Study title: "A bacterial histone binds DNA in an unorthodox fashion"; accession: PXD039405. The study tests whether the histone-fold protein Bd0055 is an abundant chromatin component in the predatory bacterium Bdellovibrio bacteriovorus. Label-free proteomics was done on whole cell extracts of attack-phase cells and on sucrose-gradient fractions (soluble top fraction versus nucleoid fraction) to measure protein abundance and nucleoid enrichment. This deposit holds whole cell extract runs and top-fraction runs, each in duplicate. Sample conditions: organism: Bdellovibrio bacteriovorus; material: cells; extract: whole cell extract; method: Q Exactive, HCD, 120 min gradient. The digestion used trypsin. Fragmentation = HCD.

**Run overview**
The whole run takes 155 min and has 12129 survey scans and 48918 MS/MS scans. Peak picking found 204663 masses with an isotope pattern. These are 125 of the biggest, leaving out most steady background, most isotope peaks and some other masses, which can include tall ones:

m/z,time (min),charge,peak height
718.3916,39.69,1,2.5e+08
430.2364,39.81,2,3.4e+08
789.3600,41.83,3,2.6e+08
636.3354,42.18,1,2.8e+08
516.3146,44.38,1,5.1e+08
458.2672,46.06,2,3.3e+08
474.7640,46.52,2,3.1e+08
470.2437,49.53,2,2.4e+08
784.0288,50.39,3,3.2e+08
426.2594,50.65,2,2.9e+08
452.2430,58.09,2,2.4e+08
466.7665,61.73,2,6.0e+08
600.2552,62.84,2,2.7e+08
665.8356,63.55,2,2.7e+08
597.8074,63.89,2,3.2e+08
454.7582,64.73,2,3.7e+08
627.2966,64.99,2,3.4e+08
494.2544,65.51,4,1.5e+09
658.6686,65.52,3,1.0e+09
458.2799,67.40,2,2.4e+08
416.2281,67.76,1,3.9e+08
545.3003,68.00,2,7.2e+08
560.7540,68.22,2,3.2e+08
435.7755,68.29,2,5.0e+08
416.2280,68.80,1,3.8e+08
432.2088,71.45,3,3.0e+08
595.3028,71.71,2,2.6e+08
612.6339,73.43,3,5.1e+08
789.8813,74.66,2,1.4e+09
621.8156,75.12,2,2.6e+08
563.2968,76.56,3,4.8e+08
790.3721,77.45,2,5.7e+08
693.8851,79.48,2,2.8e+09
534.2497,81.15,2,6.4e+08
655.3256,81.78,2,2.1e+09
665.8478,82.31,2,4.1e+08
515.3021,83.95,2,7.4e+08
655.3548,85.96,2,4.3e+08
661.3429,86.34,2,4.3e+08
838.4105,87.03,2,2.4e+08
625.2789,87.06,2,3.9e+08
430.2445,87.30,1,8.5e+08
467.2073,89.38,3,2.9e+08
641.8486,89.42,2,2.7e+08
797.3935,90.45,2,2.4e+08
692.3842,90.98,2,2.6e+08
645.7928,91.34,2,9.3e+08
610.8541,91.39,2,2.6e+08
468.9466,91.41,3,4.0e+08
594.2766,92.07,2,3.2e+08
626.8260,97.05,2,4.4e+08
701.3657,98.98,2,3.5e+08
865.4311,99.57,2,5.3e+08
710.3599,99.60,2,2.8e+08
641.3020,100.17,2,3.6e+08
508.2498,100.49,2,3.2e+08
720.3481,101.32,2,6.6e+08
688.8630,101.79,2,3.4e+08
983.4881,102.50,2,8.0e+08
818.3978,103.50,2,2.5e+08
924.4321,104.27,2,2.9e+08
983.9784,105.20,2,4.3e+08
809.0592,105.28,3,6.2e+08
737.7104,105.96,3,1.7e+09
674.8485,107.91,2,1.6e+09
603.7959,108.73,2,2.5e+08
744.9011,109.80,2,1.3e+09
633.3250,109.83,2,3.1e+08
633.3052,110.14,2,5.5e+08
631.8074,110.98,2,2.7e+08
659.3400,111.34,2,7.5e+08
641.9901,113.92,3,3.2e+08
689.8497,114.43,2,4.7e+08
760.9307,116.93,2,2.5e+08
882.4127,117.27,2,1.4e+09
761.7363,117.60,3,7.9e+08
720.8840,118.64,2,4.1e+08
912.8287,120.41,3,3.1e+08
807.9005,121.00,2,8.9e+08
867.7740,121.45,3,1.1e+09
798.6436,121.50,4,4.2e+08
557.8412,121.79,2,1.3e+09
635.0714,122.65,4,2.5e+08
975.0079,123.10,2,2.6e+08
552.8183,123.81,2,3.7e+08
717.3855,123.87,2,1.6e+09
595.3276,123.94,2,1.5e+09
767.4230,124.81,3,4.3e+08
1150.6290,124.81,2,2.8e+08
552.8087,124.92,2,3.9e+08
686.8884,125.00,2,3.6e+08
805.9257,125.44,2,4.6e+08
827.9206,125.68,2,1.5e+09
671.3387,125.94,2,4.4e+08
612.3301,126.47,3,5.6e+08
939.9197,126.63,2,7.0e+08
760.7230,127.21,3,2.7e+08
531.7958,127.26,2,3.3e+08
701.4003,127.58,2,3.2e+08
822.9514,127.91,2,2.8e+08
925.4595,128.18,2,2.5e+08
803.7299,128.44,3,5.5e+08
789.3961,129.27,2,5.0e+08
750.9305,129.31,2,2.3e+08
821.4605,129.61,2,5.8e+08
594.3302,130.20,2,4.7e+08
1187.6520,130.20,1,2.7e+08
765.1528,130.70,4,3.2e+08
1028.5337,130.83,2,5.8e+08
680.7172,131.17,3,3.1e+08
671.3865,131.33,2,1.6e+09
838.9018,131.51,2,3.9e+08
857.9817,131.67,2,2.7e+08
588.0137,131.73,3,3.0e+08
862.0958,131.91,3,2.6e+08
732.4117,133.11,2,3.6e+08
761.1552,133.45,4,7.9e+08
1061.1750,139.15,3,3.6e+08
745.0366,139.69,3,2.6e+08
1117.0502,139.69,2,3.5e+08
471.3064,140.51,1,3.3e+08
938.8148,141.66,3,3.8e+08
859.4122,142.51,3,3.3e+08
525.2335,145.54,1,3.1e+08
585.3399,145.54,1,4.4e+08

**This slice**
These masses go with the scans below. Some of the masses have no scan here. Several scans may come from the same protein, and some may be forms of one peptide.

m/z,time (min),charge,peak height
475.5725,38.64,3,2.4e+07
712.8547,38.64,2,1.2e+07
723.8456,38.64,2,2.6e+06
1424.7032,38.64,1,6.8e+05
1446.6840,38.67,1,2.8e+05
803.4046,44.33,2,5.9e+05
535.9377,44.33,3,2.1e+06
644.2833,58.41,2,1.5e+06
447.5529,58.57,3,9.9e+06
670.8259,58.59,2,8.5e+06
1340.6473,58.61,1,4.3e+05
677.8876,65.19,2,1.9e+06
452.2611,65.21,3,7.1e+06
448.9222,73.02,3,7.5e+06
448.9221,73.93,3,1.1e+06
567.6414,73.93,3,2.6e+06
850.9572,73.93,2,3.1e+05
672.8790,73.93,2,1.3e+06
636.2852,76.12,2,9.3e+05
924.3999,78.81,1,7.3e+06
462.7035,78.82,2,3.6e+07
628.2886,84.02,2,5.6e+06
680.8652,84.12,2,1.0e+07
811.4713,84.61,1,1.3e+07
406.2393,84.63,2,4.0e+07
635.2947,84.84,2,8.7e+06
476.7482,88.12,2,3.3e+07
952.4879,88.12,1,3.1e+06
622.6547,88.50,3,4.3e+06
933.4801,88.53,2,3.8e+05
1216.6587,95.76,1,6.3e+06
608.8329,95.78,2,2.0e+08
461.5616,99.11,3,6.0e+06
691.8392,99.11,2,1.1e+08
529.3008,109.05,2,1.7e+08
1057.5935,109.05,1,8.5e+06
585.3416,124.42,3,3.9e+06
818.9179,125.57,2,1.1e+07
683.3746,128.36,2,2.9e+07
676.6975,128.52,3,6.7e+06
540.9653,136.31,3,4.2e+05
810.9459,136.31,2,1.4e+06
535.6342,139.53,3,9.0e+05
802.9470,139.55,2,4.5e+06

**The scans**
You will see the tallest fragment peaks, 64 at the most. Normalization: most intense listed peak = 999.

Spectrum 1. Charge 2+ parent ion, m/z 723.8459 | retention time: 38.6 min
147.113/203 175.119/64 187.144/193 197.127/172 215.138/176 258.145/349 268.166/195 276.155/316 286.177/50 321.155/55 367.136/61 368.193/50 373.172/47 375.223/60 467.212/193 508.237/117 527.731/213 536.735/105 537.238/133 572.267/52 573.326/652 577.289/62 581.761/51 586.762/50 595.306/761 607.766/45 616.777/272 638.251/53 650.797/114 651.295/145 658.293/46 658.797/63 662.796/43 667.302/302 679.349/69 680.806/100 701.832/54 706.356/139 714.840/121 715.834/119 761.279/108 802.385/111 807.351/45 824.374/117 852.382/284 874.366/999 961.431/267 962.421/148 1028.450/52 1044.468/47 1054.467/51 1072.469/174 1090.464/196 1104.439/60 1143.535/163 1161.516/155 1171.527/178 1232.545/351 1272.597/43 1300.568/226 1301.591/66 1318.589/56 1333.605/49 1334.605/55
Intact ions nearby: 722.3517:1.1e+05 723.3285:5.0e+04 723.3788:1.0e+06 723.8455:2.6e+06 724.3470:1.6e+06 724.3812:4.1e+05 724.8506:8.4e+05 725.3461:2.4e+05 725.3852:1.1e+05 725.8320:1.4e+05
First choice: ITAAEHNDPTVEK plus a sodium ion in place of a proton (+21.982 Da), site not determined, probability 90%
Ions assigned: 147.113 y1, 276.155 y2, 375.223 y3, 573.326 y5, 802.385 y7, 1090.464 y9, 1161.516 y10, 1232.545 y11, 616.777 y11 2+, 1333.605 y12, 667.302 y12 2+, 215.138 b2, 286.177 b3, 508.237 b5, 874.366 b8, 1072.469 b10, 536.735 b10 2+, 1171.527 b11, 1300.568 b12, 650.797 b12 2+, 258.145 y2-H2O, 537.238 y9-NH3 2+, 607.766 y11-H2O 2+, 658.293 y12-H2O 2+, 658.797 y12-NH3 2+, 197.127 b2-H2O, 268.166 b3-H2O, 1054.467 b10-H2O, 527.731 b10-H2O 2+, 187.144 a2, 1044.468 a10, 1143.535 a11, 714.840 prec-H2O 2+, 367.136 int. HND, 651.295 b12 2+ iso1, 1334.605 y12 iso1

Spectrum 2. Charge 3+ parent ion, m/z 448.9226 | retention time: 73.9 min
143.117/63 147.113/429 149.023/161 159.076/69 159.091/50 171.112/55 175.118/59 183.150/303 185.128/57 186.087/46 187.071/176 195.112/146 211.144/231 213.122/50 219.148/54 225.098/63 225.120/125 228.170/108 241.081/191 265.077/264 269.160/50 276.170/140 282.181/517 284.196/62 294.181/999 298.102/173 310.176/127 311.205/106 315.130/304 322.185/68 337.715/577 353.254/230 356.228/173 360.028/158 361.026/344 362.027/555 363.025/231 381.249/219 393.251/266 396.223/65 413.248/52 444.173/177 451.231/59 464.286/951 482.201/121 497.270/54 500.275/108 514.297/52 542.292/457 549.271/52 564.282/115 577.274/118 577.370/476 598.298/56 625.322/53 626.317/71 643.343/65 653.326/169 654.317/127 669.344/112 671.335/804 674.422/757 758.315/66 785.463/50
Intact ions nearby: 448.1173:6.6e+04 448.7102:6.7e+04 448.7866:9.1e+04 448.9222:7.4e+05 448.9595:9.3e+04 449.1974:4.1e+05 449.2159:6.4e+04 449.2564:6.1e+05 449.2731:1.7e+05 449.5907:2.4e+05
First choice: KVQGEEPLAVFK, probability 99%
Ions assigned: 147.113 y1, 294.181 y2, 393.251 y3, 464.286 y4, 577.370 y5, 674.422 y6, 337.715 y6 2+, 228.170 b2, 356.228 b3, 413.248 b4, 542.292 b5, 671.335 b6, 276.170 y2-H2O, 211.144 b2-NH3, 396.223 b4-NH3, 653.326 b6-H2O, 514.297 a5, 643.343 a6, 143.117 int. AV-CO, 159.076 int. GE-CO, 171.112 int. AV, 185.128 int. LA, 186.087 int. QG, 187.071 int. GE, 282.181 int. PLA, 284.196 int. LAV, 315.130 int. QGE, 381.249 int. PLAV, 444.173 int. QGEE

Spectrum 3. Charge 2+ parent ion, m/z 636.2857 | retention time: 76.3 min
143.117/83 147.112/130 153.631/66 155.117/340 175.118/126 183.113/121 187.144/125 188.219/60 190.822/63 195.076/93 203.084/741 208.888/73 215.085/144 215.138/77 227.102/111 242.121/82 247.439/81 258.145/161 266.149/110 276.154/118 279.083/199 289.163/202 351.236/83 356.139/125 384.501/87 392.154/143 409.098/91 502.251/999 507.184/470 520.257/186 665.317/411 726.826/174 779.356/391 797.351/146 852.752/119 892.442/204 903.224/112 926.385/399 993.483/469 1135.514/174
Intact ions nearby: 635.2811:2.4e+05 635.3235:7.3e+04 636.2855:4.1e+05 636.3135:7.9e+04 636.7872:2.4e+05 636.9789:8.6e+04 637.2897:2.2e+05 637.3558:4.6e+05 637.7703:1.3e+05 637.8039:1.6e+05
First choice: M[Oxidation]MTLNYPEEK, probability 65%; else MM[Oxidation]TLNYPEEK, probability 35%
Too few site-determining ions to place the modification firmly.
Ions assigned (first sequence): 147.112 y1, 276.154 y2, 502.251 y4, 665.317 y5, 779.356 y6, 892.442 y7, 993.483 y8, 279.083 b2, 258.145 y2-H2O, 215.085 b2-CH4SO

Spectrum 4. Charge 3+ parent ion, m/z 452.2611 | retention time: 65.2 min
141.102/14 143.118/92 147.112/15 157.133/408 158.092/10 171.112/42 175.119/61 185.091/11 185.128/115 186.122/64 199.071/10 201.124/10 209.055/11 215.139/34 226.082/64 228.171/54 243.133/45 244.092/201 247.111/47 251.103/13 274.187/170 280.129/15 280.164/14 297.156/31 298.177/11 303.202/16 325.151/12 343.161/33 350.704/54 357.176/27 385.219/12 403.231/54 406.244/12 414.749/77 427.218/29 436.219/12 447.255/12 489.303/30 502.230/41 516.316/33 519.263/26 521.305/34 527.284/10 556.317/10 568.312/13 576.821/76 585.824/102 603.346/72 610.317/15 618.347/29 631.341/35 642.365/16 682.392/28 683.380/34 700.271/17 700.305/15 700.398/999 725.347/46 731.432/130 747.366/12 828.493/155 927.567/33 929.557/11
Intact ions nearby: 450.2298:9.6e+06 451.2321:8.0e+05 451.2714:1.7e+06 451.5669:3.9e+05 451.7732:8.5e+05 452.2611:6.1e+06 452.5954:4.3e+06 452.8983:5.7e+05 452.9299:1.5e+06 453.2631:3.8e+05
First choice: ALENVKPSIEVR, probability 99%
Ions assigned: 175.119 y1, 274.187 y2, 403.231 y3, 516.316 y4, 603.346 y5, 700.398 y6, 350.704 y6 2+, 828.493 y7, 414.749 y7 2+, 927.567 y8, 521.305 y9 2+, 585.824 y10 2+, 642.365 y11 2+, 185.128 b2, 527.284 b5, 158.092 y1-NH3, 385.219 y3-H2O, 682.392 y6-H2O, 683.380 y6-NH3, 576.821 y10-H2O 2+, 157.133 a2, 185.091 int. PS, 201.124 int. SI, 215.139 int. LE-CO, 226.082 int. EN-H2O, 228.171 int. VK, 243.133 int. LE, 244.092 int. EN, 280.164 int. PSI-H2O, 298.177 int. PSI, 325.151 int. ENV-H2O, 343.161 int. ENV, 357.176 int. LEN, 427.218 int. PSIE
Further peaks fit a co-eluting peptide: AVLESVGVK, charge 2, m/z 451.27; its peaks: 147.112 y1, 171.112 b2, 303.202 y3, 489.303 y5, 618.347 y6, 731.432 y7

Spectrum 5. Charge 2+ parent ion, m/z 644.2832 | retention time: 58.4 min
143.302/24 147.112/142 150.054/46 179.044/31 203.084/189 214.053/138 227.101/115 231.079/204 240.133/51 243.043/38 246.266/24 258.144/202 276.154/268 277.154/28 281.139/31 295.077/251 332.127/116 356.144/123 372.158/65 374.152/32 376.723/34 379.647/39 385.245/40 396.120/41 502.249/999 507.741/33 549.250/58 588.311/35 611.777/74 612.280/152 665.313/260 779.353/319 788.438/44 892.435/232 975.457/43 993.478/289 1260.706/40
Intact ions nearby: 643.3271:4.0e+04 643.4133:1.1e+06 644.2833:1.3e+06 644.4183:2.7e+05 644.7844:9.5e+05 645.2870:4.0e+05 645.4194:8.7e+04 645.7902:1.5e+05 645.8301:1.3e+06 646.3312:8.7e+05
First choice: M[Oxidation]M[Oxidation]TLNYPEEK, probability 99%
Ions assigned: 147.112 y1, 276.154 y2, 502.249 y4, 665.313 y5, 779.353 y6, 892.435 y7, 993.478 y8, 295.077 b2, 396.120 b3, 258.144 y2-H2O, 231.079 b2-CH4SO, 332.127 b3-CH4SO, 612.280 prec-CH4SO 2+, 227.101 int. PE, 356.144 int. PEE

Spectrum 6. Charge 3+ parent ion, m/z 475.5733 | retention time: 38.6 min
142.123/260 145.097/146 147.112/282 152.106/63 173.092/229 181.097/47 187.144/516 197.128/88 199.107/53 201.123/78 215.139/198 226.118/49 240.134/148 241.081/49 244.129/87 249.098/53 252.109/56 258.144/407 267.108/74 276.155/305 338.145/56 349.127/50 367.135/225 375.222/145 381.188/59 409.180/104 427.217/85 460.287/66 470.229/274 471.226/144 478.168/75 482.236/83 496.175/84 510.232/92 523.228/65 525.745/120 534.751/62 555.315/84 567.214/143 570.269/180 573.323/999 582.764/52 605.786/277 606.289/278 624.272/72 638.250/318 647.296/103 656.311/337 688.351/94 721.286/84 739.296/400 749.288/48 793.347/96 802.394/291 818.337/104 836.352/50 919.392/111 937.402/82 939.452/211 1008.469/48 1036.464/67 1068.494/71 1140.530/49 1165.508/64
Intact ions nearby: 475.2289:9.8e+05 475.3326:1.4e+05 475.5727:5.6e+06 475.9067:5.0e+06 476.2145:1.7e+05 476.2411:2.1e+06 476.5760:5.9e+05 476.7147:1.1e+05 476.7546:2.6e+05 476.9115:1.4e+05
Compared with scan 1, the neutral mass is about 21.98 Da lighter. Recurring here: scan 1's b2, y1, y2, y3, y5 and y7. Moved by the same mass, divided by the ion's charge: that scan's b10 2+ to 525.745, y9 to 1068.494, y11 2+ to 605.786, y12 2+ to 656.311.
First choice: ITAAEHNDPTVEK, probability 99%
Ions assigned: 147.112 y1, 276.155 y2, 375.222 y3, 573.323 y5, 688.351 y6, 802.394 y7, 939.452 y8, 470.229 y8 2+, 1068.494 y9, 534.751 y9 2+, 570.269 y10 2+, 605.786 y11 2+, 656.311 y12 2+, 215.139 b2, 525.745 b10 2+, 258.144 y2-H2O, 555.315 y5-H2O, 197.128 b2-H2O, 187.144 a2, 145.097 int. TA-CO, 173.092 int. TA, 181.097 int. PT-H2O, 199.107 int. PT, 201.123 int. TV, 226.118 int. TAA-H2O, 244.129 int. TAA, 249.098 int. EH-H2O, 252.109 int. HN, 267.108 int. EH, 338.145 int. AEH, 367.135 int. HND, 409.180 int. AAEH, 427.217 int. PTVE, 496.175 int. EHND, 606.289 y11 2+ iso1

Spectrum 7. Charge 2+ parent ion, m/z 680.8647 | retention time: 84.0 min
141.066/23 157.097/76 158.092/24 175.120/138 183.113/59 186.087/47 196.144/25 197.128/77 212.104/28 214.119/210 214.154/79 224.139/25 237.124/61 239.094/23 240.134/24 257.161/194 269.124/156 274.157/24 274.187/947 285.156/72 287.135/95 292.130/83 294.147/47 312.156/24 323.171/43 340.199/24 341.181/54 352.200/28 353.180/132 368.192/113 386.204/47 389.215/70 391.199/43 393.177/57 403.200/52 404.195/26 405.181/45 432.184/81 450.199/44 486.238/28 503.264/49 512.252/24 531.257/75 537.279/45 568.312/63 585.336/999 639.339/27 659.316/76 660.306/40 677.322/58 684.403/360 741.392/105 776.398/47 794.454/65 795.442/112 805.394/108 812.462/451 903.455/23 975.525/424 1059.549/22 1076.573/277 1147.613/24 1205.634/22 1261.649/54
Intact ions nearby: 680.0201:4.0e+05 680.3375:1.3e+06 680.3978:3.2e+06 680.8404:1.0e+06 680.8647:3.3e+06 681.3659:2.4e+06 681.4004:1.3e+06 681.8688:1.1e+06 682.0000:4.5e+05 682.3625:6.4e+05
First choice: VGGATYQVPVDVR, probability 99%
Ions assigned: 175.120 y1, 274.187 y2, 389.215 y3, 585.336 y5, 684.403 y6, 812.462 y7, 975.525 y8, 1076.573 y9, 1147.613 y10, 1261.649 y12, 157.097 b2, 214.119 b3, 285.156 b4, 386.204 b5, 677.322 b7, 776.398 b8, 158.092 y1-NH3, 257.161 y2-NH3, 568.312 y5-NH3, 794.454 y7-H2O, 795.442 y7-NH3, 1059.549 y9-NH3, 368.192 b5-H2O, 531.257 b6-H2O, 659.316 b7-H2O, 186.087 int. GGA, 197.128 int. VP, 287.135 int. GGAT, 292.130 int. YQ, 312.156 int. PVD, 391.199 int. YQV, 393.177 int. TYQ

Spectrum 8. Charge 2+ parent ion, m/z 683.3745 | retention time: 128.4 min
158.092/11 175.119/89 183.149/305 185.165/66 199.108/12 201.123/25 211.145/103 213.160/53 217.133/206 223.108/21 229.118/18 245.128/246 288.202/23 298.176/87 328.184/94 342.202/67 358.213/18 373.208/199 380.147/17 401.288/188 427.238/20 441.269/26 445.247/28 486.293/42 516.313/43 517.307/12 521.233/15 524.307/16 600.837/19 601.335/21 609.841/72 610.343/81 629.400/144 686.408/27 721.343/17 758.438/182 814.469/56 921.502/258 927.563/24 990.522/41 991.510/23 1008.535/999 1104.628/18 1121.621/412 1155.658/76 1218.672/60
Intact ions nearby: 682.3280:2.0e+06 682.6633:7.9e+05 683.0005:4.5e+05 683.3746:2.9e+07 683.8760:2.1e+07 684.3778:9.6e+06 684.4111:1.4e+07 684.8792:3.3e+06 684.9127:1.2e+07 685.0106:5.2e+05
First choice: FPISYEIDILR, probability 99%
Ions assigned: 175.119 y1, 288.202 y2, 401.288 y3, 516.313 y4, 629.400 y5, 758.438 y6, 921.502 y7, 1008.535 y8, 1121.621 y9, 1218.672 y10, 609.841 y10 2+, 245.128 b2, 358.213 b3, 445.247 b4, 158.092 y1-NH3, 990.522 y8-H2O, 991.510 y8-NH3, 600.837 y10-H2O 2+, 427.238 b4-H2O, 217.133 a2, 183.149 int. PI-CO, 201.123 int. IS, 211.145 int. PI, 229.118 int. ID, 298.176 int. PIS, 342.202 int. IDI, 380.147 int. SYE, 601.335 y10-H2O 2+ iso1, 610.343 y10 2+ iso1

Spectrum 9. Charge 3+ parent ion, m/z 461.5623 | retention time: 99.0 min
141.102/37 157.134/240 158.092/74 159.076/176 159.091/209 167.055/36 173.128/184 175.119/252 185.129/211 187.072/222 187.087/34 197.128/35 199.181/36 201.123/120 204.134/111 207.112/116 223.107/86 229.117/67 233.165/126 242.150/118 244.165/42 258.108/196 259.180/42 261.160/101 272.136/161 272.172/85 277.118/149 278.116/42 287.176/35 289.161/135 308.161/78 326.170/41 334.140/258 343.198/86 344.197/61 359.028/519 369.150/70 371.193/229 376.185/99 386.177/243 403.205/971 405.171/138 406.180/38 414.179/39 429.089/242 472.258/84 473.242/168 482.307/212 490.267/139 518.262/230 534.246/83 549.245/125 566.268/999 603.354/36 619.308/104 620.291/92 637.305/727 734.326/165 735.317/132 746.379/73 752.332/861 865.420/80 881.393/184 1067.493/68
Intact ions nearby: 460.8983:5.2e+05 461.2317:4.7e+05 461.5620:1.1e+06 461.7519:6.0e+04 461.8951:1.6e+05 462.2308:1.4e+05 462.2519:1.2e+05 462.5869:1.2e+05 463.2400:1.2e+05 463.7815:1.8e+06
First choice: LAGEFLDAYNNR, probability 99%
Ions assigned: 175.119 y1, 289.161 y2, 403.205 y3, 566.268 y4, 637.305 y5, 752.332 y6, 865.420 y7, 185.129 b2, 242.150 b3, 371.193 b4, 518.262 b5, 746.379 b7, 158.092 y1-NH3, 272.136 y2-NH3, 386.177 y3-NH3, 549.245 y4-NH3, 734.326 y6-H2O, 157.134 a2, 343.198 a4, 490.267 a5, 159.076 int. GE-CO, 187.072 int. GE, 201.123 int. LD-CO, 229.117 int. LD, 233.165 int. FL-CO, 258.108 int. AGE, 261.160 int. FL, 277.118 int. EF, 278.116 int. YN, 334.140 int. GEF, 376.185 int. FLD

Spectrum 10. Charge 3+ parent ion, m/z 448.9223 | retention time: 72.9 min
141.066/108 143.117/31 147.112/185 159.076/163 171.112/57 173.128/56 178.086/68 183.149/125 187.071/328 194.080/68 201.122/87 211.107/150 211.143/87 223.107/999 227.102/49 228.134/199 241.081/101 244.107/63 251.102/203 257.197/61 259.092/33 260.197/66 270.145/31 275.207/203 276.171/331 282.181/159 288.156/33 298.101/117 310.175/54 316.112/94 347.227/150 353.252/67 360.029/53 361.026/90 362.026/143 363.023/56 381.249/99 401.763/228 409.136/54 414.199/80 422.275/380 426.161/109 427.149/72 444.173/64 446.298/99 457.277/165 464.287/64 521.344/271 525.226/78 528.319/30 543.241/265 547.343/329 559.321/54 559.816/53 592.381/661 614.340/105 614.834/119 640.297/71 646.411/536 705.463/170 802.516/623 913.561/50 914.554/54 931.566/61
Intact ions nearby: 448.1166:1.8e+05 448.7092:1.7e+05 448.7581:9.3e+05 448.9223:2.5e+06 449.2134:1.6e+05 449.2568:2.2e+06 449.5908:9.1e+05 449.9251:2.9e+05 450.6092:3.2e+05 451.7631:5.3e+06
First choice: VQGEEPLAVFKK, probability 99%
Ions assigned: 147.112 y1, 275.207 y2, 422.275 y3, 521.344 y4, 592.381 y5, 705.463 y6, 802.516 y7, 401.763 y7 2+, 931.566 y8, 559.321 y10 2+, 228.134 b2, 414.199 b4, 543.241 b5, 640.297 b6, 257.197 y2-H2O, 457.277 y8-H2O 2+, 614.340 y11-H2O 2+, 614.834 y11-NH3 2+, 211.107 b2-NH3, 525.226 b5-H2O, 143.117 int. AV-CO, 159.076 int. GE-CO, 171.112 int. AV, 183.149 int. PL-CO, 187.071 int. GE, 211.143 int. PL, 227.102 int. EP, 241.081 int. EE-H2O, 259.092 int. EE, 276.171 int. FK, 282.181 int. PLA, 298.101 int. GEE-H2O, 316.112 int. GEE, 381.249 int. PLAV, 444.173 int. QGEE, 528.319 int. PLAVF
Further peaks fit a co-eluting peptide: SYVTVSLK, charge 2, m/z 448.76; its peaks: 251.102 b2, 260.197 y2, 347.227 y3, 446.298 y4, 547.343 y5, 646.411 y6

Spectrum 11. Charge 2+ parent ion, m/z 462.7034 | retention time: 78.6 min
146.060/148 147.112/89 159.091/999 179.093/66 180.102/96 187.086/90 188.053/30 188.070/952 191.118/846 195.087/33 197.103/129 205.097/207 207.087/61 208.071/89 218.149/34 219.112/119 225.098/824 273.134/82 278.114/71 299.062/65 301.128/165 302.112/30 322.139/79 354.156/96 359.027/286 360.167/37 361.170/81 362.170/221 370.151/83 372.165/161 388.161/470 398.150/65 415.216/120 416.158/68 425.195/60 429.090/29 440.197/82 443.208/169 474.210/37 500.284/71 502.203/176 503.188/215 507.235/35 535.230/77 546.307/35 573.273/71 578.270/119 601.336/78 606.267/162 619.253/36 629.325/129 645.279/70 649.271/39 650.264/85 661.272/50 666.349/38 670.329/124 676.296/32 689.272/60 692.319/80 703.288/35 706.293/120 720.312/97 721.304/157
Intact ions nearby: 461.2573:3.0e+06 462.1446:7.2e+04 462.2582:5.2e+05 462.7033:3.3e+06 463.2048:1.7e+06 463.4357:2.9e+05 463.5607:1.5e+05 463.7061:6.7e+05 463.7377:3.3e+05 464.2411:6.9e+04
First choice: AFSHYNW, probability 99%
Ions assigned: 205.097 y1, 706.293 y5, 219.112 b2, 443.208 b4, 606.267 b5, 720.312 b6, 187.086 y1-H2O, 301.128 y2-H2O, 302.112 y2-NH3, 689.272 y5-NH3, 425.195 b4-H2O, 703.288 b6-NH3, 191.118 a2, 578.270 a5, 692.319 a6, 354.156 int. FSH-H2O, 370.151 int. SHY-H2O, 372.165 int. FSH, 388.161 int. SHY, 502.203 int. SHYN, 535.230 int. FSHY, 159.091 immonium W

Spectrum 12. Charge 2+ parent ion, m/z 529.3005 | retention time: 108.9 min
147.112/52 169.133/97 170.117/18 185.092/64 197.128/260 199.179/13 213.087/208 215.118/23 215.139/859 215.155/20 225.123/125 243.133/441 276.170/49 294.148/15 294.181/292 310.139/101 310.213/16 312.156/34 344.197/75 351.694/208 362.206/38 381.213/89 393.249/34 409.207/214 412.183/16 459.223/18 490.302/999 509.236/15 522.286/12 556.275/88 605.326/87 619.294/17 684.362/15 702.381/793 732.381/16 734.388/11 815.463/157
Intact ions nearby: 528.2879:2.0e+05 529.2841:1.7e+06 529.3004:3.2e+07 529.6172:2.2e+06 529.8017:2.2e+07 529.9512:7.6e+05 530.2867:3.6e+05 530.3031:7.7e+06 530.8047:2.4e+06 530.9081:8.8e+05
First choice: EIIPDPVFK, probability 99%
Ions assigned: 147.112 y1, 294.181 y2, 393.249 y3, 490.302 y4, 605.326 y5, 702.381 y6, 351.694 y6 2+, 815.463 y7, 243.133 b2, 276.170 y2-H2O, 225.123 b2-H2O, 215.139 a2, 169.133 int. PV-CO, 185.092 int. PD-CO, 197.128 int. PV, 213.087 int. PD, 310.139 int. PDP, 312.156 int. DPV, 344.197 int. PVF, 409.207 int. PDPV, 459.223 int. DPVF, 556.275 int. PDPVF

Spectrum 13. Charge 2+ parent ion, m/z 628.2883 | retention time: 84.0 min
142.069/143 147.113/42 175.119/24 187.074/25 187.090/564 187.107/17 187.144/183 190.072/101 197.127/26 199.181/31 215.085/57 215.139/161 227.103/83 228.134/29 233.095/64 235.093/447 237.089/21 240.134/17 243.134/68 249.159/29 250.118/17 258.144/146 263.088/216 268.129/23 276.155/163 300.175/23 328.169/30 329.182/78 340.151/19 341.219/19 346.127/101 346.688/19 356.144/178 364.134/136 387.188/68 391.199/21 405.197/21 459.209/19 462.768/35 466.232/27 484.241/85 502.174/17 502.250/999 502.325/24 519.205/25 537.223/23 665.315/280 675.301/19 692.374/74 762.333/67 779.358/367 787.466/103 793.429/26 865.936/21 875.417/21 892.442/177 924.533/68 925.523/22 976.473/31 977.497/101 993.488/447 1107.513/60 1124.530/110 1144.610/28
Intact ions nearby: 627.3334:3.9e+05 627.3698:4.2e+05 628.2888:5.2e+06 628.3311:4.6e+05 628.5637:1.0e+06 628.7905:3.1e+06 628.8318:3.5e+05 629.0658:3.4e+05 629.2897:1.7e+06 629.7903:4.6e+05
Relative to scan 5, this peptide measures about 31.99 Da lighter. Shared peaks include scan 5's y1, y2, y4, y5, y6, y7 and y8. Moved by the same mass: scan 5's b2 to 263.088, b3 to 364.134.
First choice: MMTLNYPEEK, probability 99%
Ions assigned: 147.113 y1, 276.155 y2, 405.197 y3, 502.250 y4, 665.315 y5, 779.358 y6, 892.442 y7, 993.488 y8, 1124.530 y9, 263.088 b2, 364.134 b3, 258.144 y2-H2O, 387.188 y3-H2O, 484.241 y4-H2O, 762.333 y6-NH3, 875.417 y7-NH3, 346.127 b3-H2O, 459.209 b4-H2O, 235.093 a2, 187.144 int. TL-CO, 197.127 int. TL-H2O, 215.085 int. MT-H2O, 215.139 int. TL, 227.103 int. PE, 228.134 int. LN, 233.095 int. MT, 329.182 int. TLN, 356.144 int. PEE, 391.199 int. LNY, 519.205 int. YPEE

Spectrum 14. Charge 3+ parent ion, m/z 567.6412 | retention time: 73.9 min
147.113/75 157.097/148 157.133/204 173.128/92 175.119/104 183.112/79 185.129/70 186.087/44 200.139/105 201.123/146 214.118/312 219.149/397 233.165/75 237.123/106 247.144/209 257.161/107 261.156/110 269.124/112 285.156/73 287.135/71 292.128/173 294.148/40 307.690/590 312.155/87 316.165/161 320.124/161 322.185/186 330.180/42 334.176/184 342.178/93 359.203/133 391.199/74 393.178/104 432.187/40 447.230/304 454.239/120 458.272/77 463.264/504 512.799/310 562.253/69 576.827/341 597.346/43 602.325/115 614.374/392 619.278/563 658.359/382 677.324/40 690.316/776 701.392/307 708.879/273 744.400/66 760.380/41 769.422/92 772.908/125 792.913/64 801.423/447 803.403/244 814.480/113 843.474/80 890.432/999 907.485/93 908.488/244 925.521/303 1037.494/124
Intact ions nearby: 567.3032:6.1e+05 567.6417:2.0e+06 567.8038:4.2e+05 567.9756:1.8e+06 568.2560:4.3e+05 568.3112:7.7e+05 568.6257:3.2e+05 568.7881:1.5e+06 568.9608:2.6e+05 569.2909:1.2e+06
Against scan 7, this peptide measures about 340.19 Da heavier. The peaks in common include scan 7's b2, b3, b4, b7 and y1. Shifted by that mass: that scan's y2 to 614.374 (y5 here), y5 to 925.521 (y8 here).
First choice: VGGATYQVPVDVRPSR, probability 99%
Ions assigned: 175.119 y1, 359.203 y3, 614.374 y5, 307.690 y5 2+, 925.521 y8, 463.264 y8 2+, 512.799 y9 2+, 576.827 y10 2+, 658.359 y11 2+, 708.879 y12 2+, 744.400 y13 2+, 772.908 y14 2+, 801.423 y15 2+, 157.097 b2, 214.118 b3, 285.156 b4, 677.324 b7, 342.178 y3-NH3, 597.346 y5-NH3, 908.488 y8-NH3, 792.913 y15-NH3 2+, 257.161 a4, 186.087 int. GGA, 287.135 int. GGAT, 292.128 int. YQ, 312.155 int. PVD, 391.199 int. YQV, 393.178 int. TYQ

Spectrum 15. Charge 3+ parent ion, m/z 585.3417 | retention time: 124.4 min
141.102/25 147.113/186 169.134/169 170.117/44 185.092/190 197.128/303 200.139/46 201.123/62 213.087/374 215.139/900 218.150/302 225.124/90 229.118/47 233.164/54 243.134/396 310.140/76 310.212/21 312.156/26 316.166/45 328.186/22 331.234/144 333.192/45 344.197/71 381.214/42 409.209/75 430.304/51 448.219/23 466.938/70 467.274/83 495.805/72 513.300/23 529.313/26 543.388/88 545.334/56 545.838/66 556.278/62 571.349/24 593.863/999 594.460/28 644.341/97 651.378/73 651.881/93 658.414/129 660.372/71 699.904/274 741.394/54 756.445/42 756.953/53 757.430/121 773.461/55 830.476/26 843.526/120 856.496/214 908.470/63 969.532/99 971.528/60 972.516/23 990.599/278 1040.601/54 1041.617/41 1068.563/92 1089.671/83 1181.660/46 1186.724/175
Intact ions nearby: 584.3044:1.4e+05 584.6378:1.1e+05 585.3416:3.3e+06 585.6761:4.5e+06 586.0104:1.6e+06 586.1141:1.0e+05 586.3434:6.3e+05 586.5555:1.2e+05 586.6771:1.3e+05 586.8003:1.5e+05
Compared with scan 12, the neutral mass is about 696.42 Da heavier. The peaks in common include scan 12's b2 and y1. Shifted by that mass, divided by the ion's charge: scan 12's y2 to 990.599 (y8 here), y3 to 1089.671 (y9 here), y4 to 1186.724 (y10 here), y6 2+ to 699.904 (y12 2+ here).
First choice: EIIPDPVFK[Carbamidomethyl]DLVIAK, probability 90%
Ions assigned: 147.113 y1, 218.150 y2, 331.234 y3, 430.304 y4, 543.388 y5, 658.414 y6, 843.526 y7, 990.599 y8, 495.805 y8 2+, 1089.671 y9, 545.334 y9 2+, 1186.724 y10, 593.863 y10 2+, 651.378 y11 2+, 699.904 y12 2+, 466.938 y12 3+, 756.445 y13 2+, 243.134 b2, 200.139 y2-H2O, 201.123 y2-NH3, 225.124 b2-H2O, 215.139 a2, 169.134 int. PV-CO, 185.092 int. PD-CO, 197.128 int. PV, 213.087 int. PD, 229.118 int. DL, 310.140 int. PDP, 312.156 int. DPV, 328.186 int. DLV, 333.192 int. FK[Carbamidomethyl], 344.197 int. PVF, 409.209 int. PDPV, 448.219 int. FK[Carbamidomethyl]D, 513.300 int. K[Carbamidomethyl]DLV, 529.313 int. PVFK[Carbamidomethyl], 556.278 int. PDPVF, 644.341 int. PVFK[Carbamidomethyl]D, 741.394 int. PDPVFK[Carbamidomethyl], 757.430 int. PVFK[Carbamidomethyl]DL, 467.274 y12 3+ iso1, 545.838 y9 2+ iso1, 651.881 y11 2+ iso1, 756.953 y13 2+ iso1

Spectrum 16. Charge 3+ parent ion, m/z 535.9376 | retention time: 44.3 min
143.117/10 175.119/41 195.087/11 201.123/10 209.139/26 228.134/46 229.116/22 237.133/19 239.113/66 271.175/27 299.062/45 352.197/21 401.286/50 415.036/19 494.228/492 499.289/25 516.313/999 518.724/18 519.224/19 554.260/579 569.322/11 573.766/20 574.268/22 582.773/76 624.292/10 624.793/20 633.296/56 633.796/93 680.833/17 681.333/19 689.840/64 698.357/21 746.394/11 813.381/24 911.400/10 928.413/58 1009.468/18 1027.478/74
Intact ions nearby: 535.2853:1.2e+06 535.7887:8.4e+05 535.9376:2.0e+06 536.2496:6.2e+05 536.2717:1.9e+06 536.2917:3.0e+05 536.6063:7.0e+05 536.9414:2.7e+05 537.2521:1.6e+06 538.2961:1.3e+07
First choice: GGILTHVDDEERHK, probability 99%
Ions assigned: 698.357 y5, 813.381 y6, 928.413 y7, 1027.478 y8, 582.773 y9 2+, 633.296 y10 2+, 689.840 y11 2+, 228.134 b3, 681.333 y5-NH3, 1009.468 y8-H2O, 573.766 y9-H2O 2+, 624.292 y10-H2O 2+, 680.833 y11-H2O 2+, 574.268 y9-H2O 2+ iso1

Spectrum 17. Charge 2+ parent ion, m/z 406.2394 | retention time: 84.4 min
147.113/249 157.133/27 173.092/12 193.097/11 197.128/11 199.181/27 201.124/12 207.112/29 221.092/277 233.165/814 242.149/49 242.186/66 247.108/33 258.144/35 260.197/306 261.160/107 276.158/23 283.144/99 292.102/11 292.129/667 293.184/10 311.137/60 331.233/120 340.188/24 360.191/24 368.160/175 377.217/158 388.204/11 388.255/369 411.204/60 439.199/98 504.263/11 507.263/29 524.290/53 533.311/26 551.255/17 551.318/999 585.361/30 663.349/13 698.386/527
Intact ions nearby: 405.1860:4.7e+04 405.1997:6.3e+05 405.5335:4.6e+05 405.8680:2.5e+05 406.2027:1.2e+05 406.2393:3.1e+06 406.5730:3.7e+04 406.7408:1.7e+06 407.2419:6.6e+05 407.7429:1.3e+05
First choice: LFYGALK, probability 99%
Ions assigned: 147.113 y1, 260.197 y2, 331.233 y3, 388.255 y4, 551.318 y5, 698.386 y6, 261.160 b2, 242.186 y2-H2O, 233.165 a2, 193.097 int. YG-CO, 221.092 int. YG, 242.149 int. GAL, 283.144 int. FY-CO, 292.129 int. YGA, 311.137 int. FY, 368.160 int. FYG, 439.199 int. FYGA

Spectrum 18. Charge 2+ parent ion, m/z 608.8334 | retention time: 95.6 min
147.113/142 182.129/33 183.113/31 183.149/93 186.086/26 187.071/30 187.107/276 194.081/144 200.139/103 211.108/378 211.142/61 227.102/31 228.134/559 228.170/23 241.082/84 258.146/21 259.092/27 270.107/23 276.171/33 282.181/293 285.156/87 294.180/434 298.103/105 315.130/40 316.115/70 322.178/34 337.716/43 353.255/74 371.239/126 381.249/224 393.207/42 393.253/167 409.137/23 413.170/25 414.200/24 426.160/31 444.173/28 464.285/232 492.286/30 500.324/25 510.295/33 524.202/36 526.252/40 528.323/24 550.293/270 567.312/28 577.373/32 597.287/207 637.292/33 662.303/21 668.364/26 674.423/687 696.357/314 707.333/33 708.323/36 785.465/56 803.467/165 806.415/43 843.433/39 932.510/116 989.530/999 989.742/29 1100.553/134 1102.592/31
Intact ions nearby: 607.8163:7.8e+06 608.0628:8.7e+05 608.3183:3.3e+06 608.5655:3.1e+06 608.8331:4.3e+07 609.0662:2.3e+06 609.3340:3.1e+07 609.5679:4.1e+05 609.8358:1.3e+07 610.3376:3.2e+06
Compared with scan 10, this peptide measures about 128.09 Da lighter. Recurring here: that scan's b2, b4 and y1. Shifted by that mass: that scan's y3 to 294.180 (y2 here), y4 to 393.253 (y3 here), y5 to 464.285 (y4 here), y6 to 577.373 (y5 here), y7 to 674.423 (y6 here).
First choice: VQGEEPLAVFK, probability 99%
Ions assigned: 147.113 y1, 294.180 y2, 393.253 y3, 464.285 y4, 577.373 y5, 674.423 y6, 337.716 y6 2+, 803.467 y7, 932.510 y8, 989.530 y9, 228.134 b2, 285.156 b3, 414.200 b4, 276.171 y2-H2O, 1100.553 y10-NH3, 550.293 y10-H2O 2+, 211.108 b2-NH3, 200.139 a2, 183.149 int. PL-CO, 186.086 int. QG, 187.071 int. GE, 211.142 int. PL, 227.102 int. EP, 241.082 int. EE-H2O, 259.092 int. EE, 282.181 int. PLA, 298.103 int. GEE-H2O, 315.130 int. QGE, 316.115 int. GEE, 381.249 int. PLAV, 413.170 int. GEEP, 444.173 int. QGEE, 528.323 int. PLAVF

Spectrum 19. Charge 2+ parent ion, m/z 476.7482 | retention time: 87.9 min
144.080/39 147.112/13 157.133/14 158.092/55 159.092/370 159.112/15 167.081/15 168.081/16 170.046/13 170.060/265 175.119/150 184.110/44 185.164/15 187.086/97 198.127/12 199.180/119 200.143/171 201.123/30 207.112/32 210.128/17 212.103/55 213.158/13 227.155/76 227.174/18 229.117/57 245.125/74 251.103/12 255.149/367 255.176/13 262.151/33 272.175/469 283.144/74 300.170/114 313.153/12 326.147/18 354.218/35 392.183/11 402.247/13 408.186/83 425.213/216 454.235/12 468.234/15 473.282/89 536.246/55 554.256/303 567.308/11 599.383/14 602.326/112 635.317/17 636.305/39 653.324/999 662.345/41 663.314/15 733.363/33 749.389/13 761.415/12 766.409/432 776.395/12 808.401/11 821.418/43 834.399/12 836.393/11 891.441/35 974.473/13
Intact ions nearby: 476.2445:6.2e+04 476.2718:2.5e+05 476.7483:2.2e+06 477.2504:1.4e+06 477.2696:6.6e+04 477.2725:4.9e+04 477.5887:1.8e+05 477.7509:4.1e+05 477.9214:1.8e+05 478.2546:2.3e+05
First choice: WLVEYSR, probability 99%
Ions assigned: 175.119 y1, 262.151 y2, 425.213 y3, 554.256 y4, 653.324 y5, 766.409 y6, 300.170 b2, 158.092 y1-NH3, 245.125 y2-NH3, 408.186 y3-NH3, 536.246 y4-H2O, 635.317 y5-H2O, 749.389 y6-NH3, 272.175 a2, 468.234 prec-NH3 2+, 185.164 int. LV-CO, 201.123 int. VE-CO, 213.158 int. LV, 229.117 int. VE, 251.103 int. YS, 392.183 int. VEY, 159.092 immonium W
Further peaks fit a co-eluting peptide: LIPNTGTMEANLR, charge 3, m/z 477.25; its peaks: 227.174 b2, 402.247 y3, 473.282 y4, 602.326 y5, 733.363 y6

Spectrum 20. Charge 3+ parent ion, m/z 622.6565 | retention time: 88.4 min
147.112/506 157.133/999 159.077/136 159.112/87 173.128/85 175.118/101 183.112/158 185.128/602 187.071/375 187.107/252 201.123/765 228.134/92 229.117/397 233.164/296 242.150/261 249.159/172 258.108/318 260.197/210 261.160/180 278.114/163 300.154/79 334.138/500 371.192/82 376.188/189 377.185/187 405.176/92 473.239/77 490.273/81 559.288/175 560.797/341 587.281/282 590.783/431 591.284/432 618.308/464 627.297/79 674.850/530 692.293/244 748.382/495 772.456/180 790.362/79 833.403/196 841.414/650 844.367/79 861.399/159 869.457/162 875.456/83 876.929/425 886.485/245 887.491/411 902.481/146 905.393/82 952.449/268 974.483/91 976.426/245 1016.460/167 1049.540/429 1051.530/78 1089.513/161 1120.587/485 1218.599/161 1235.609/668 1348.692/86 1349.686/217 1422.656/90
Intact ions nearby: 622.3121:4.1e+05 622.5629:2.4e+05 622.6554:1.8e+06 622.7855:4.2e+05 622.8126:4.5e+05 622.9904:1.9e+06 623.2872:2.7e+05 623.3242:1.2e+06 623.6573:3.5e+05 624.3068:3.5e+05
Compared with scan 9, the neutral mass is about 483.28 Da heavier. The peaks in common include that scan's b2, b3 and b4. Shifted by that mass: scan 9's y3 to 886.485 (y8 here), y4 to 1049.540 (y9 here), y5 to 1120.587 (y10 here), y6 to 1235.609 (y11 here), y7 to 1348.692 (y12 here).
First choice: LAGEFLDAYNNRGNAIK, probability 99%
Ions assigned: 147.112 y1, 260.197 y2, 886.485 y8, 1049.540 y9, 1120.587 y10, 560.797 y10 2+, 1235.609 y11, 618.308 y11 2+, 1348.692 y12, 674.850 y12 2+, 748.382 y13 2+, 841.414 y15 2+, 876.929 y16 2+, 185.128 b2, 242.150 b3, 371.192 b4, 869.457 y8-NH3, 1218.599 y11-NH3, 157.133 a2, 159.077 int. GE-CO, 187.071 int. GE, 201.123 int. LD-CO, 229.117 int. LD, 233.164 int. FL-CO, 258.108 int. AGE, 261.160 int. FL, 278.114 int. YN, 300.154 int. LDA, 334.138 int. GEF, 376.188 int. FLD, 405.176 int. AGEF

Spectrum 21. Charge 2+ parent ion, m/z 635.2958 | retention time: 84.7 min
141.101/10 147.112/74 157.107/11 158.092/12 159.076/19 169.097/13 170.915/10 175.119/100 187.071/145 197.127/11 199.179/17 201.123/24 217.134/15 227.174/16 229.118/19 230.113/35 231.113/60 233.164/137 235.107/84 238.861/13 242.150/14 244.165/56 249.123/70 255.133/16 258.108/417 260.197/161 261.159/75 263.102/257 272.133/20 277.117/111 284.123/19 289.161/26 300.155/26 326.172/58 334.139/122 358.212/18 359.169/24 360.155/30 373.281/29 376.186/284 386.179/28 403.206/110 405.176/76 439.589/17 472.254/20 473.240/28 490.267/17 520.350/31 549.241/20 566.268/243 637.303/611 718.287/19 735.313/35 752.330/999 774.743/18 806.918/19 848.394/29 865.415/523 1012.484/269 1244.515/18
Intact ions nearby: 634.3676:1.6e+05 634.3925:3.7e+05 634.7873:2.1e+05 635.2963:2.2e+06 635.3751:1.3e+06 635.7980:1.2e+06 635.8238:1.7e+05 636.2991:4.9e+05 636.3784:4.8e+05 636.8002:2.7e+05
Compared with scan 9, this peptide measures about 113.09 Da lighter. The peaks in common include scan 9's y1, y2, y3, y4, y5, y6 and y7. Moved by the same mass: that scan's b4 to 258.108 (b3 here), b5 to 405.176 (b4 here).
First choice: AGEFLDAYNNR, probability 99%
Ions assigned: 175.119 y1, 289.161 y2, 403.206 y3, 566.268 y4, 637.303 y5, 752.330 y6, 865.415 y7, 1012.484 y8, 258.108 b3, 405.176 b4, 157.107 y1-H2O, 158.092 y1-NH3, 272.133 y2-NH3, 386.179 y3-NH3, 549.241 y4-NH3, 848.394 y7-NH3, 230.113 a3, 159.076 int. GE-CO, 187.071 int. GE, 201.123 int. LD-CO, 229.118 int. LD, 233.164 int. FL-CO, 235.107 int. AY, 249.123 int. EF-CO, 261.159 int. FL, 277.117 int. EF, 300.155 int. LDA, 334.139 int. GEF, 376.186 int. FLD

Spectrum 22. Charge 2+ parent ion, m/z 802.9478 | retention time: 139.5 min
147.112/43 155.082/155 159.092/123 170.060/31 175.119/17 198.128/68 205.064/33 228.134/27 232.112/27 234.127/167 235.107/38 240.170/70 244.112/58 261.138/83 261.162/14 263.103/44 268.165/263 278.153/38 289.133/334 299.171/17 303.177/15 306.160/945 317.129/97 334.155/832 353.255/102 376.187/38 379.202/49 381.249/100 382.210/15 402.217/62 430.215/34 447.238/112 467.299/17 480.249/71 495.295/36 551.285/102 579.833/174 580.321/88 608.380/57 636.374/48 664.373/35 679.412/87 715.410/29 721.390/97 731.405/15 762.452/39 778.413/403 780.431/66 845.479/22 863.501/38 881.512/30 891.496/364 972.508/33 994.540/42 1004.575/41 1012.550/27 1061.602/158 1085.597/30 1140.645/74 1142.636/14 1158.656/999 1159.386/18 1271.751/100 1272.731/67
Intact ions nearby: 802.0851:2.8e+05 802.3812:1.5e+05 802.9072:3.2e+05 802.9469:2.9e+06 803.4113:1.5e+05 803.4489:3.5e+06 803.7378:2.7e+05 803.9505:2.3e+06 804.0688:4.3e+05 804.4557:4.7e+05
First choice: WFLPGILGGLATTMK, probability 99%
Ions assigned: 147.112 y1, 278.153 y2, 379.202 y3, 480.249 y4, 551.285 y5, 664.373 y6, 721.390 y7, 778.413 y8, 891.496 y9, 1004.575 y10, 1061.602 y11, 1158.656 y12, 579.833 y12 2+, 636.374 y13 2+, 334.155 b2, 447.238 b3, 1140.645 y12-H2O, 306.160 a2, 155.082 int. PG, 228.134 int. LGG, 261.162 int. FL, 268.165 int. LPG, 299.171 int. GGLA, 381.249 int. LPGI, 495.295 int. PGILGG, 159.092 immonium W

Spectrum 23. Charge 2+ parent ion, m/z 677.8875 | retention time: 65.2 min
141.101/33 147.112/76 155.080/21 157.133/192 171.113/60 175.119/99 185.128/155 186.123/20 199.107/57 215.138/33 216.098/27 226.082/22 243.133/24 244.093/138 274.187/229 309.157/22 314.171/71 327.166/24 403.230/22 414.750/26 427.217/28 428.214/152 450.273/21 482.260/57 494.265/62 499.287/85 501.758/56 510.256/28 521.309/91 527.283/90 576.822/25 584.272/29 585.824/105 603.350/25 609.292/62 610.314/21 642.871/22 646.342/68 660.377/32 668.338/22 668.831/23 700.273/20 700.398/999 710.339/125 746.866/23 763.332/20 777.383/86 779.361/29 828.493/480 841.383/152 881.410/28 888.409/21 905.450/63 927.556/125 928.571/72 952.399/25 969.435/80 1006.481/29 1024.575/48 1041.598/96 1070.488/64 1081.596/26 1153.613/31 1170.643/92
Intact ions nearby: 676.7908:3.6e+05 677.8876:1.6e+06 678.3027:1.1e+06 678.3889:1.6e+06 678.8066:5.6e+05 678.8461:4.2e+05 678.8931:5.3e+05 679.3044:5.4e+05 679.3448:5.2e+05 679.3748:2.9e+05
Same neutral mass as scan 4, at another charge and at about the same time. Recurring here: scan 4's y3, y5, y6, y7, y7 2+, y8, y9 2+ and y10 2+.
First choice: ALENVKPSIEVR, probability 99%
Ions assigned: 175.119 y1, 274.187 y2, 403.230 y3, 603.350 y5, 700.398 y6, 828.493 y7, 414.750 y7 2+, 927.556 y8, 1041.598 y9, 521.309 y9 2+, 1170.643 y10, 585.824 y10 2+, 185.128 b2, 314.171 b3, 428.214 b4, 527.283 b5, 1081.596 b10, 499.287 y4-NH3, 1024.575 y9-NH3, 1153.613 y10-NH3, 576.822 y10-H2O 2+, 510.256 b5-NH3, 157.133 a2, 215.138 int. LE-CO, 216.098 int. EN-CO, 226.082 int. EN-H2O, 243.133 int. LE, 244.093 int. EN, 427.217 int. PSIE

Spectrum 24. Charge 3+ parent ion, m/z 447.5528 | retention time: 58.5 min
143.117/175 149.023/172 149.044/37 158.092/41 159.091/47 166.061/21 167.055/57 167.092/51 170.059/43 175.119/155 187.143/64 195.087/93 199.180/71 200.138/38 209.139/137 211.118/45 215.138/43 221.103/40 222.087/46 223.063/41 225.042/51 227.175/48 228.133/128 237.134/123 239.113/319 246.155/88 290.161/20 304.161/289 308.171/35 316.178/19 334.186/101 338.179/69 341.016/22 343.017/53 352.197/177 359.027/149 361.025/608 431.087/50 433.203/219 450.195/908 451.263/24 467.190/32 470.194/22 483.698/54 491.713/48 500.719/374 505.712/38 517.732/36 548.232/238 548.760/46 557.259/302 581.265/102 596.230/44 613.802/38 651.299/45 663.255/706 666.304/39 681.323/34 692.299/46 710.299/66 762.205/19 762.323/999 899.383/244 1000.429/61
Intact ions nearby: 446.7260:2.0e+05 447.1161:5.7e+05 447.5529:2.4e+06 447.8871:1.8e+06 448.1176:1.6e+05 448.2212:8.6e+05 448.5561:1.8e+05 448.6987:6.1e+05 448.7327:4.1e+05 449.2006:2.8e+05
Relative to scan 16, the neutral mass is about 265.15 Da lighter. Recurring here: scan 16's b3. Shifted by that mass, divided by the ion's charge: that scan's y5 to 433.203 (y3 here), y6 to 548.232 (y4 here), y7 to 663.255 (y5 here), y8 to 762.323 (y6 here), y9 2+ to 450.195 (y7 2+ here).
First choice: GGILTHVDDEER, probability 99%
Ions assigned: 175.119 y1, 304.161 y2, 433.203 y3, 548.232 y4, 663.255 y5, 762.323 y6, 899.383 y7, 450.195 y7 2+, 1000.429 y8, 500.719 y8 2+, 557.259 y9 2+, 613.802 y10 2+, 228.133 b3, 158.092 y1-NH3, 491.713 y8-H2O 2+, 200.138 a3, 187.143 int. LT-CO, 199.180 int. IL-CO, 209.139 int. HV-CO, 211.118 int. TH-CO, 215.138 int. LT, 221.103 int. TH-H2O, 227.175 int. IL, 237.134 int. HV, 239.113 int. TH, 334.186 int. LTH-H2O, 338.179 int. THV, 352.197 int. LTH, 451.263 int. LTHV, 467.190 int. HVDD

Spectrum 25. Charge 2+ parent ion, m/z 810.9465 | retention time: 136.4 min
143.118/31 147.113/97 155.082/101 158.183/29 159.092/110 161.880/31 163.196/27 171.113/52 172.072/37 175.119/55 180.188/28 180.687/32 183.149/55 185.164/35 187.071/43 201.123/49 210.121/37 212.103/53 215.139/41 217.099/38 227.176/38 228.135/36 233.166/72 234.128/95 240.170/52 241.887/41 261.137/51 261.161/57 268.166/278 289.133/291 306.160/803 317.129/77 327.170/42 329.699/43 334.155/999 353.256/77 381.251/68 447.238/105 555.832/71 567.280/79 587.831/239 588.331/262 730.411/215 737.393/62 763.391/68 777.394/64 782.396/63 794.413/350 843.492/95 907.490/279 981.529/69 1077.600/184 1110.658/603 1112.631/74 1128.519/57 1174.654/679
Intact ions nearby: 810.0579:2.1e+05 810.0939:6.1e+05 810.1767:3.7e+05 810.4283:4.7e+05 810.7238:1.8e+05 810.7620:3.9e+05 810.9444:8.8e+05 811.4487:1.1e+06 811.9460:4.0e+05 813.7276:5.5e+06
Relative to scan 22, the neutral mass is about 16.00 Da heavier. Shared peaks include that scan's b2, b3 and y1. Moved by the same mass: that scan's y5 to 567.280, y7 to 737.393, y8 to 794.413, y9 to 907.490, y11 to 1077.600.
First choice: WFLPGILGGLATTM[Oxidation]K, probability 99%
Ions assigned: 147.113 y1, 567.280 y5, 737.393 y7, 794.413 y8, 907.490 y9, 1077.600 y11, 1174.654 y12, 587.831 y12 2+, 334.155 b2, 447.238 b3, 730.411 y8-CH4SO, 777.394 y8-NH3, 843.492 y9-CH4SO, 1110.658 y12-CH4SO, 555.832 y12-CH4SO 2+, 306.160 a2, 143.118 int. GI-CO, 155.082 int. PG, 171.113 int. GI, 227.176 int. IL, 228.135 int. LGG, 233.166 int. FL-CO, 261.161 int. FL, 268.166 int. LPG, 381.251 int. LPGI, 159.092 immonium W, 588.331 y12 2+ iso1

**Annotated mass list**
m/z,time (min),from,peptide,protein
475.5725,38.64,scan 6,ITAAEHNDPTVEK,nuoI
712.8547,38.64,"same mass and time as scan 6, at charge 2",ITAAEHNDPTVEK,nuoI
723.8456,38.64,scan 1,ITAAEHNDPTVEK + a sodium ion in place of a proton (+21.982 Da) (site open),nuoI
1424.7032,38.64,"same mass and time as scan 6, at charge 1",ITAAEHNDPTVEK,nuoI
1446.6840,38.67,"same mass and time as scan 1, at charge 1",ITAAEHNDPTVEK with a sodium ion in place of a proton (+21.982 Da) (unlocalised),nuoI
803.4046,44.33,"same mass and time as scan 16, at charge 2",GGILTHVDDEERHK,nuoI
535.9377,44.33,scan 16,GGILTHVDDEERHK,nuoI
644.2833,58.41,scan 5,M[Oxidation]M[Oxidation]TLNYPEEK,nuoI
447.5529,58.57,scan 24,GGILTHVDDEER,nuoI
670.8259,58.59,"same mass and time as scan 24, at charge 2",GGILTHVDDEER,nuoI
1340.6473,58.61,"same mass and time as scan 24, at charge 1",GGILTHVDDEER,nuoI
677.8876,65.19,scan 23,ALENVKPSIEVR,rpsG
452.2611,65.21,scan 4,ALENVKPSIEVR,rpsG
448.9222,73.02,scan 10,VQGEEPLAVFKK,rpsG
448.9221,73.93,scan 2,KVQGEEPLAVFK,rpsG
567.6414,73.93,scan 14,VGGATYQVPVDVRPSR,rpsG
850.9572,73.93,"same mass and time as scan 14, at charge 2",VGGATYQVPVDVRPSR,rpsG
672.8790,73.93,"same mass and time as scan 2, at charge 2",KVQGEEPLAVFK,rpsG
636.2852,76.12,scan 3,M[Oxidation]MTLNYPEEK (site uncertain),nuoI
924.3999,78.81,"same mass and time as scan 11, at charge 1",AFSHYNW,rpsG
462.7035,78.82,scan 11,AFSHYNW,rpsG
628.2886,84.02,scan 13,MMTLNYPEEK,nuoI
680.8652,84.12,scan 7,VGGATYQVPVDVR,rpsG
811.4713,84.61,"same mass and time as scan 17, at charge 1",LFYGALK,rpsG
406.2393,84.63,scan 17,LFYGALK,rpsG
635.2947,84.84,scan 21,AGEFLDAYNNR,rpsG
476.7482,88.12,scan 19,WLVEYSR,rpsG
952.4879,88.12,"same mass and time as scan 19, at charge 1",WLVEYSR,rpsG
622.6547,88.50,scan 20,LAGEFLDAYNNRGNAIK,rpsG
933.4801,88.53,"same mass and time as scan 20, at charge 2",LAGEFLDAYNNRGNAIK,rpsG
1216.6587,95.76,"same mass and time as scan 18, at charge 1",VQGEEPLAVFK,rpsG
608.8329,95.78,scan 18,VQGEEPLAVFK,rpsG
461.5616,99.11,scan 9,LAGEFLDAYNNR,rpsG
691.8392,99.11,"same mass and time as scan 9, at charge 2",LAGEFLDAYNNR,rpsG
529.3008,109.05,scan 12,EIIPDPVFK,rpsG
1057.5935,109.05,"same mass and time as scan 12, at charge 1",EIIPDPVFK,rpsG
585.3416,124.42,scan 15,EIIPDPVFK[Carbamidomethyl]DLVIAK,rpsG
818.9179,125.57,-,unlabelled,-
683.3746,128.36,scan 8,FPISYEIDILR,nuoI
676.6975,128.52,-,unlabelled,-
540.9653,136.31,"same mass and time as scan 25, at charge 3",WFLPGILGGLATTM[Oxidation]K,nuoI
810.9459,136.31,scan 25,WFLPGILGGLATTM[Oxidation]K,nuoI
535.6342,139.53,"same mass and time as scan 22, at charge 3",WFLPGILGGLATTMK,nuoI
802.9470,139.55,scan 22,WFLPGILGGLATTMK,nuoI

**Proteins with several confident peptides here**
- Scans 1, 3, 5, 6, 8, 13, 16, 22, 24 and 25: 6 peptides of NADH-quinone oxidoreductase subunit I (nuoI, Q6MIR9). These scans cover residues 13-27, 39-48, 88-111 and 158-171 of its 174 residues.
- Scans 2, 4, 7, 9, 10, 11, 12, 14, 15, 17, 18, 19, 20, 21 and 23: 14 peptides of Small ribosomal subunit protein uS7 (rpsG, Q6MJ12). These scans cover residues 11-25, 42-48, 53-77, 81-96, 104-110, 121-137 and 151-157 of its 157 residues.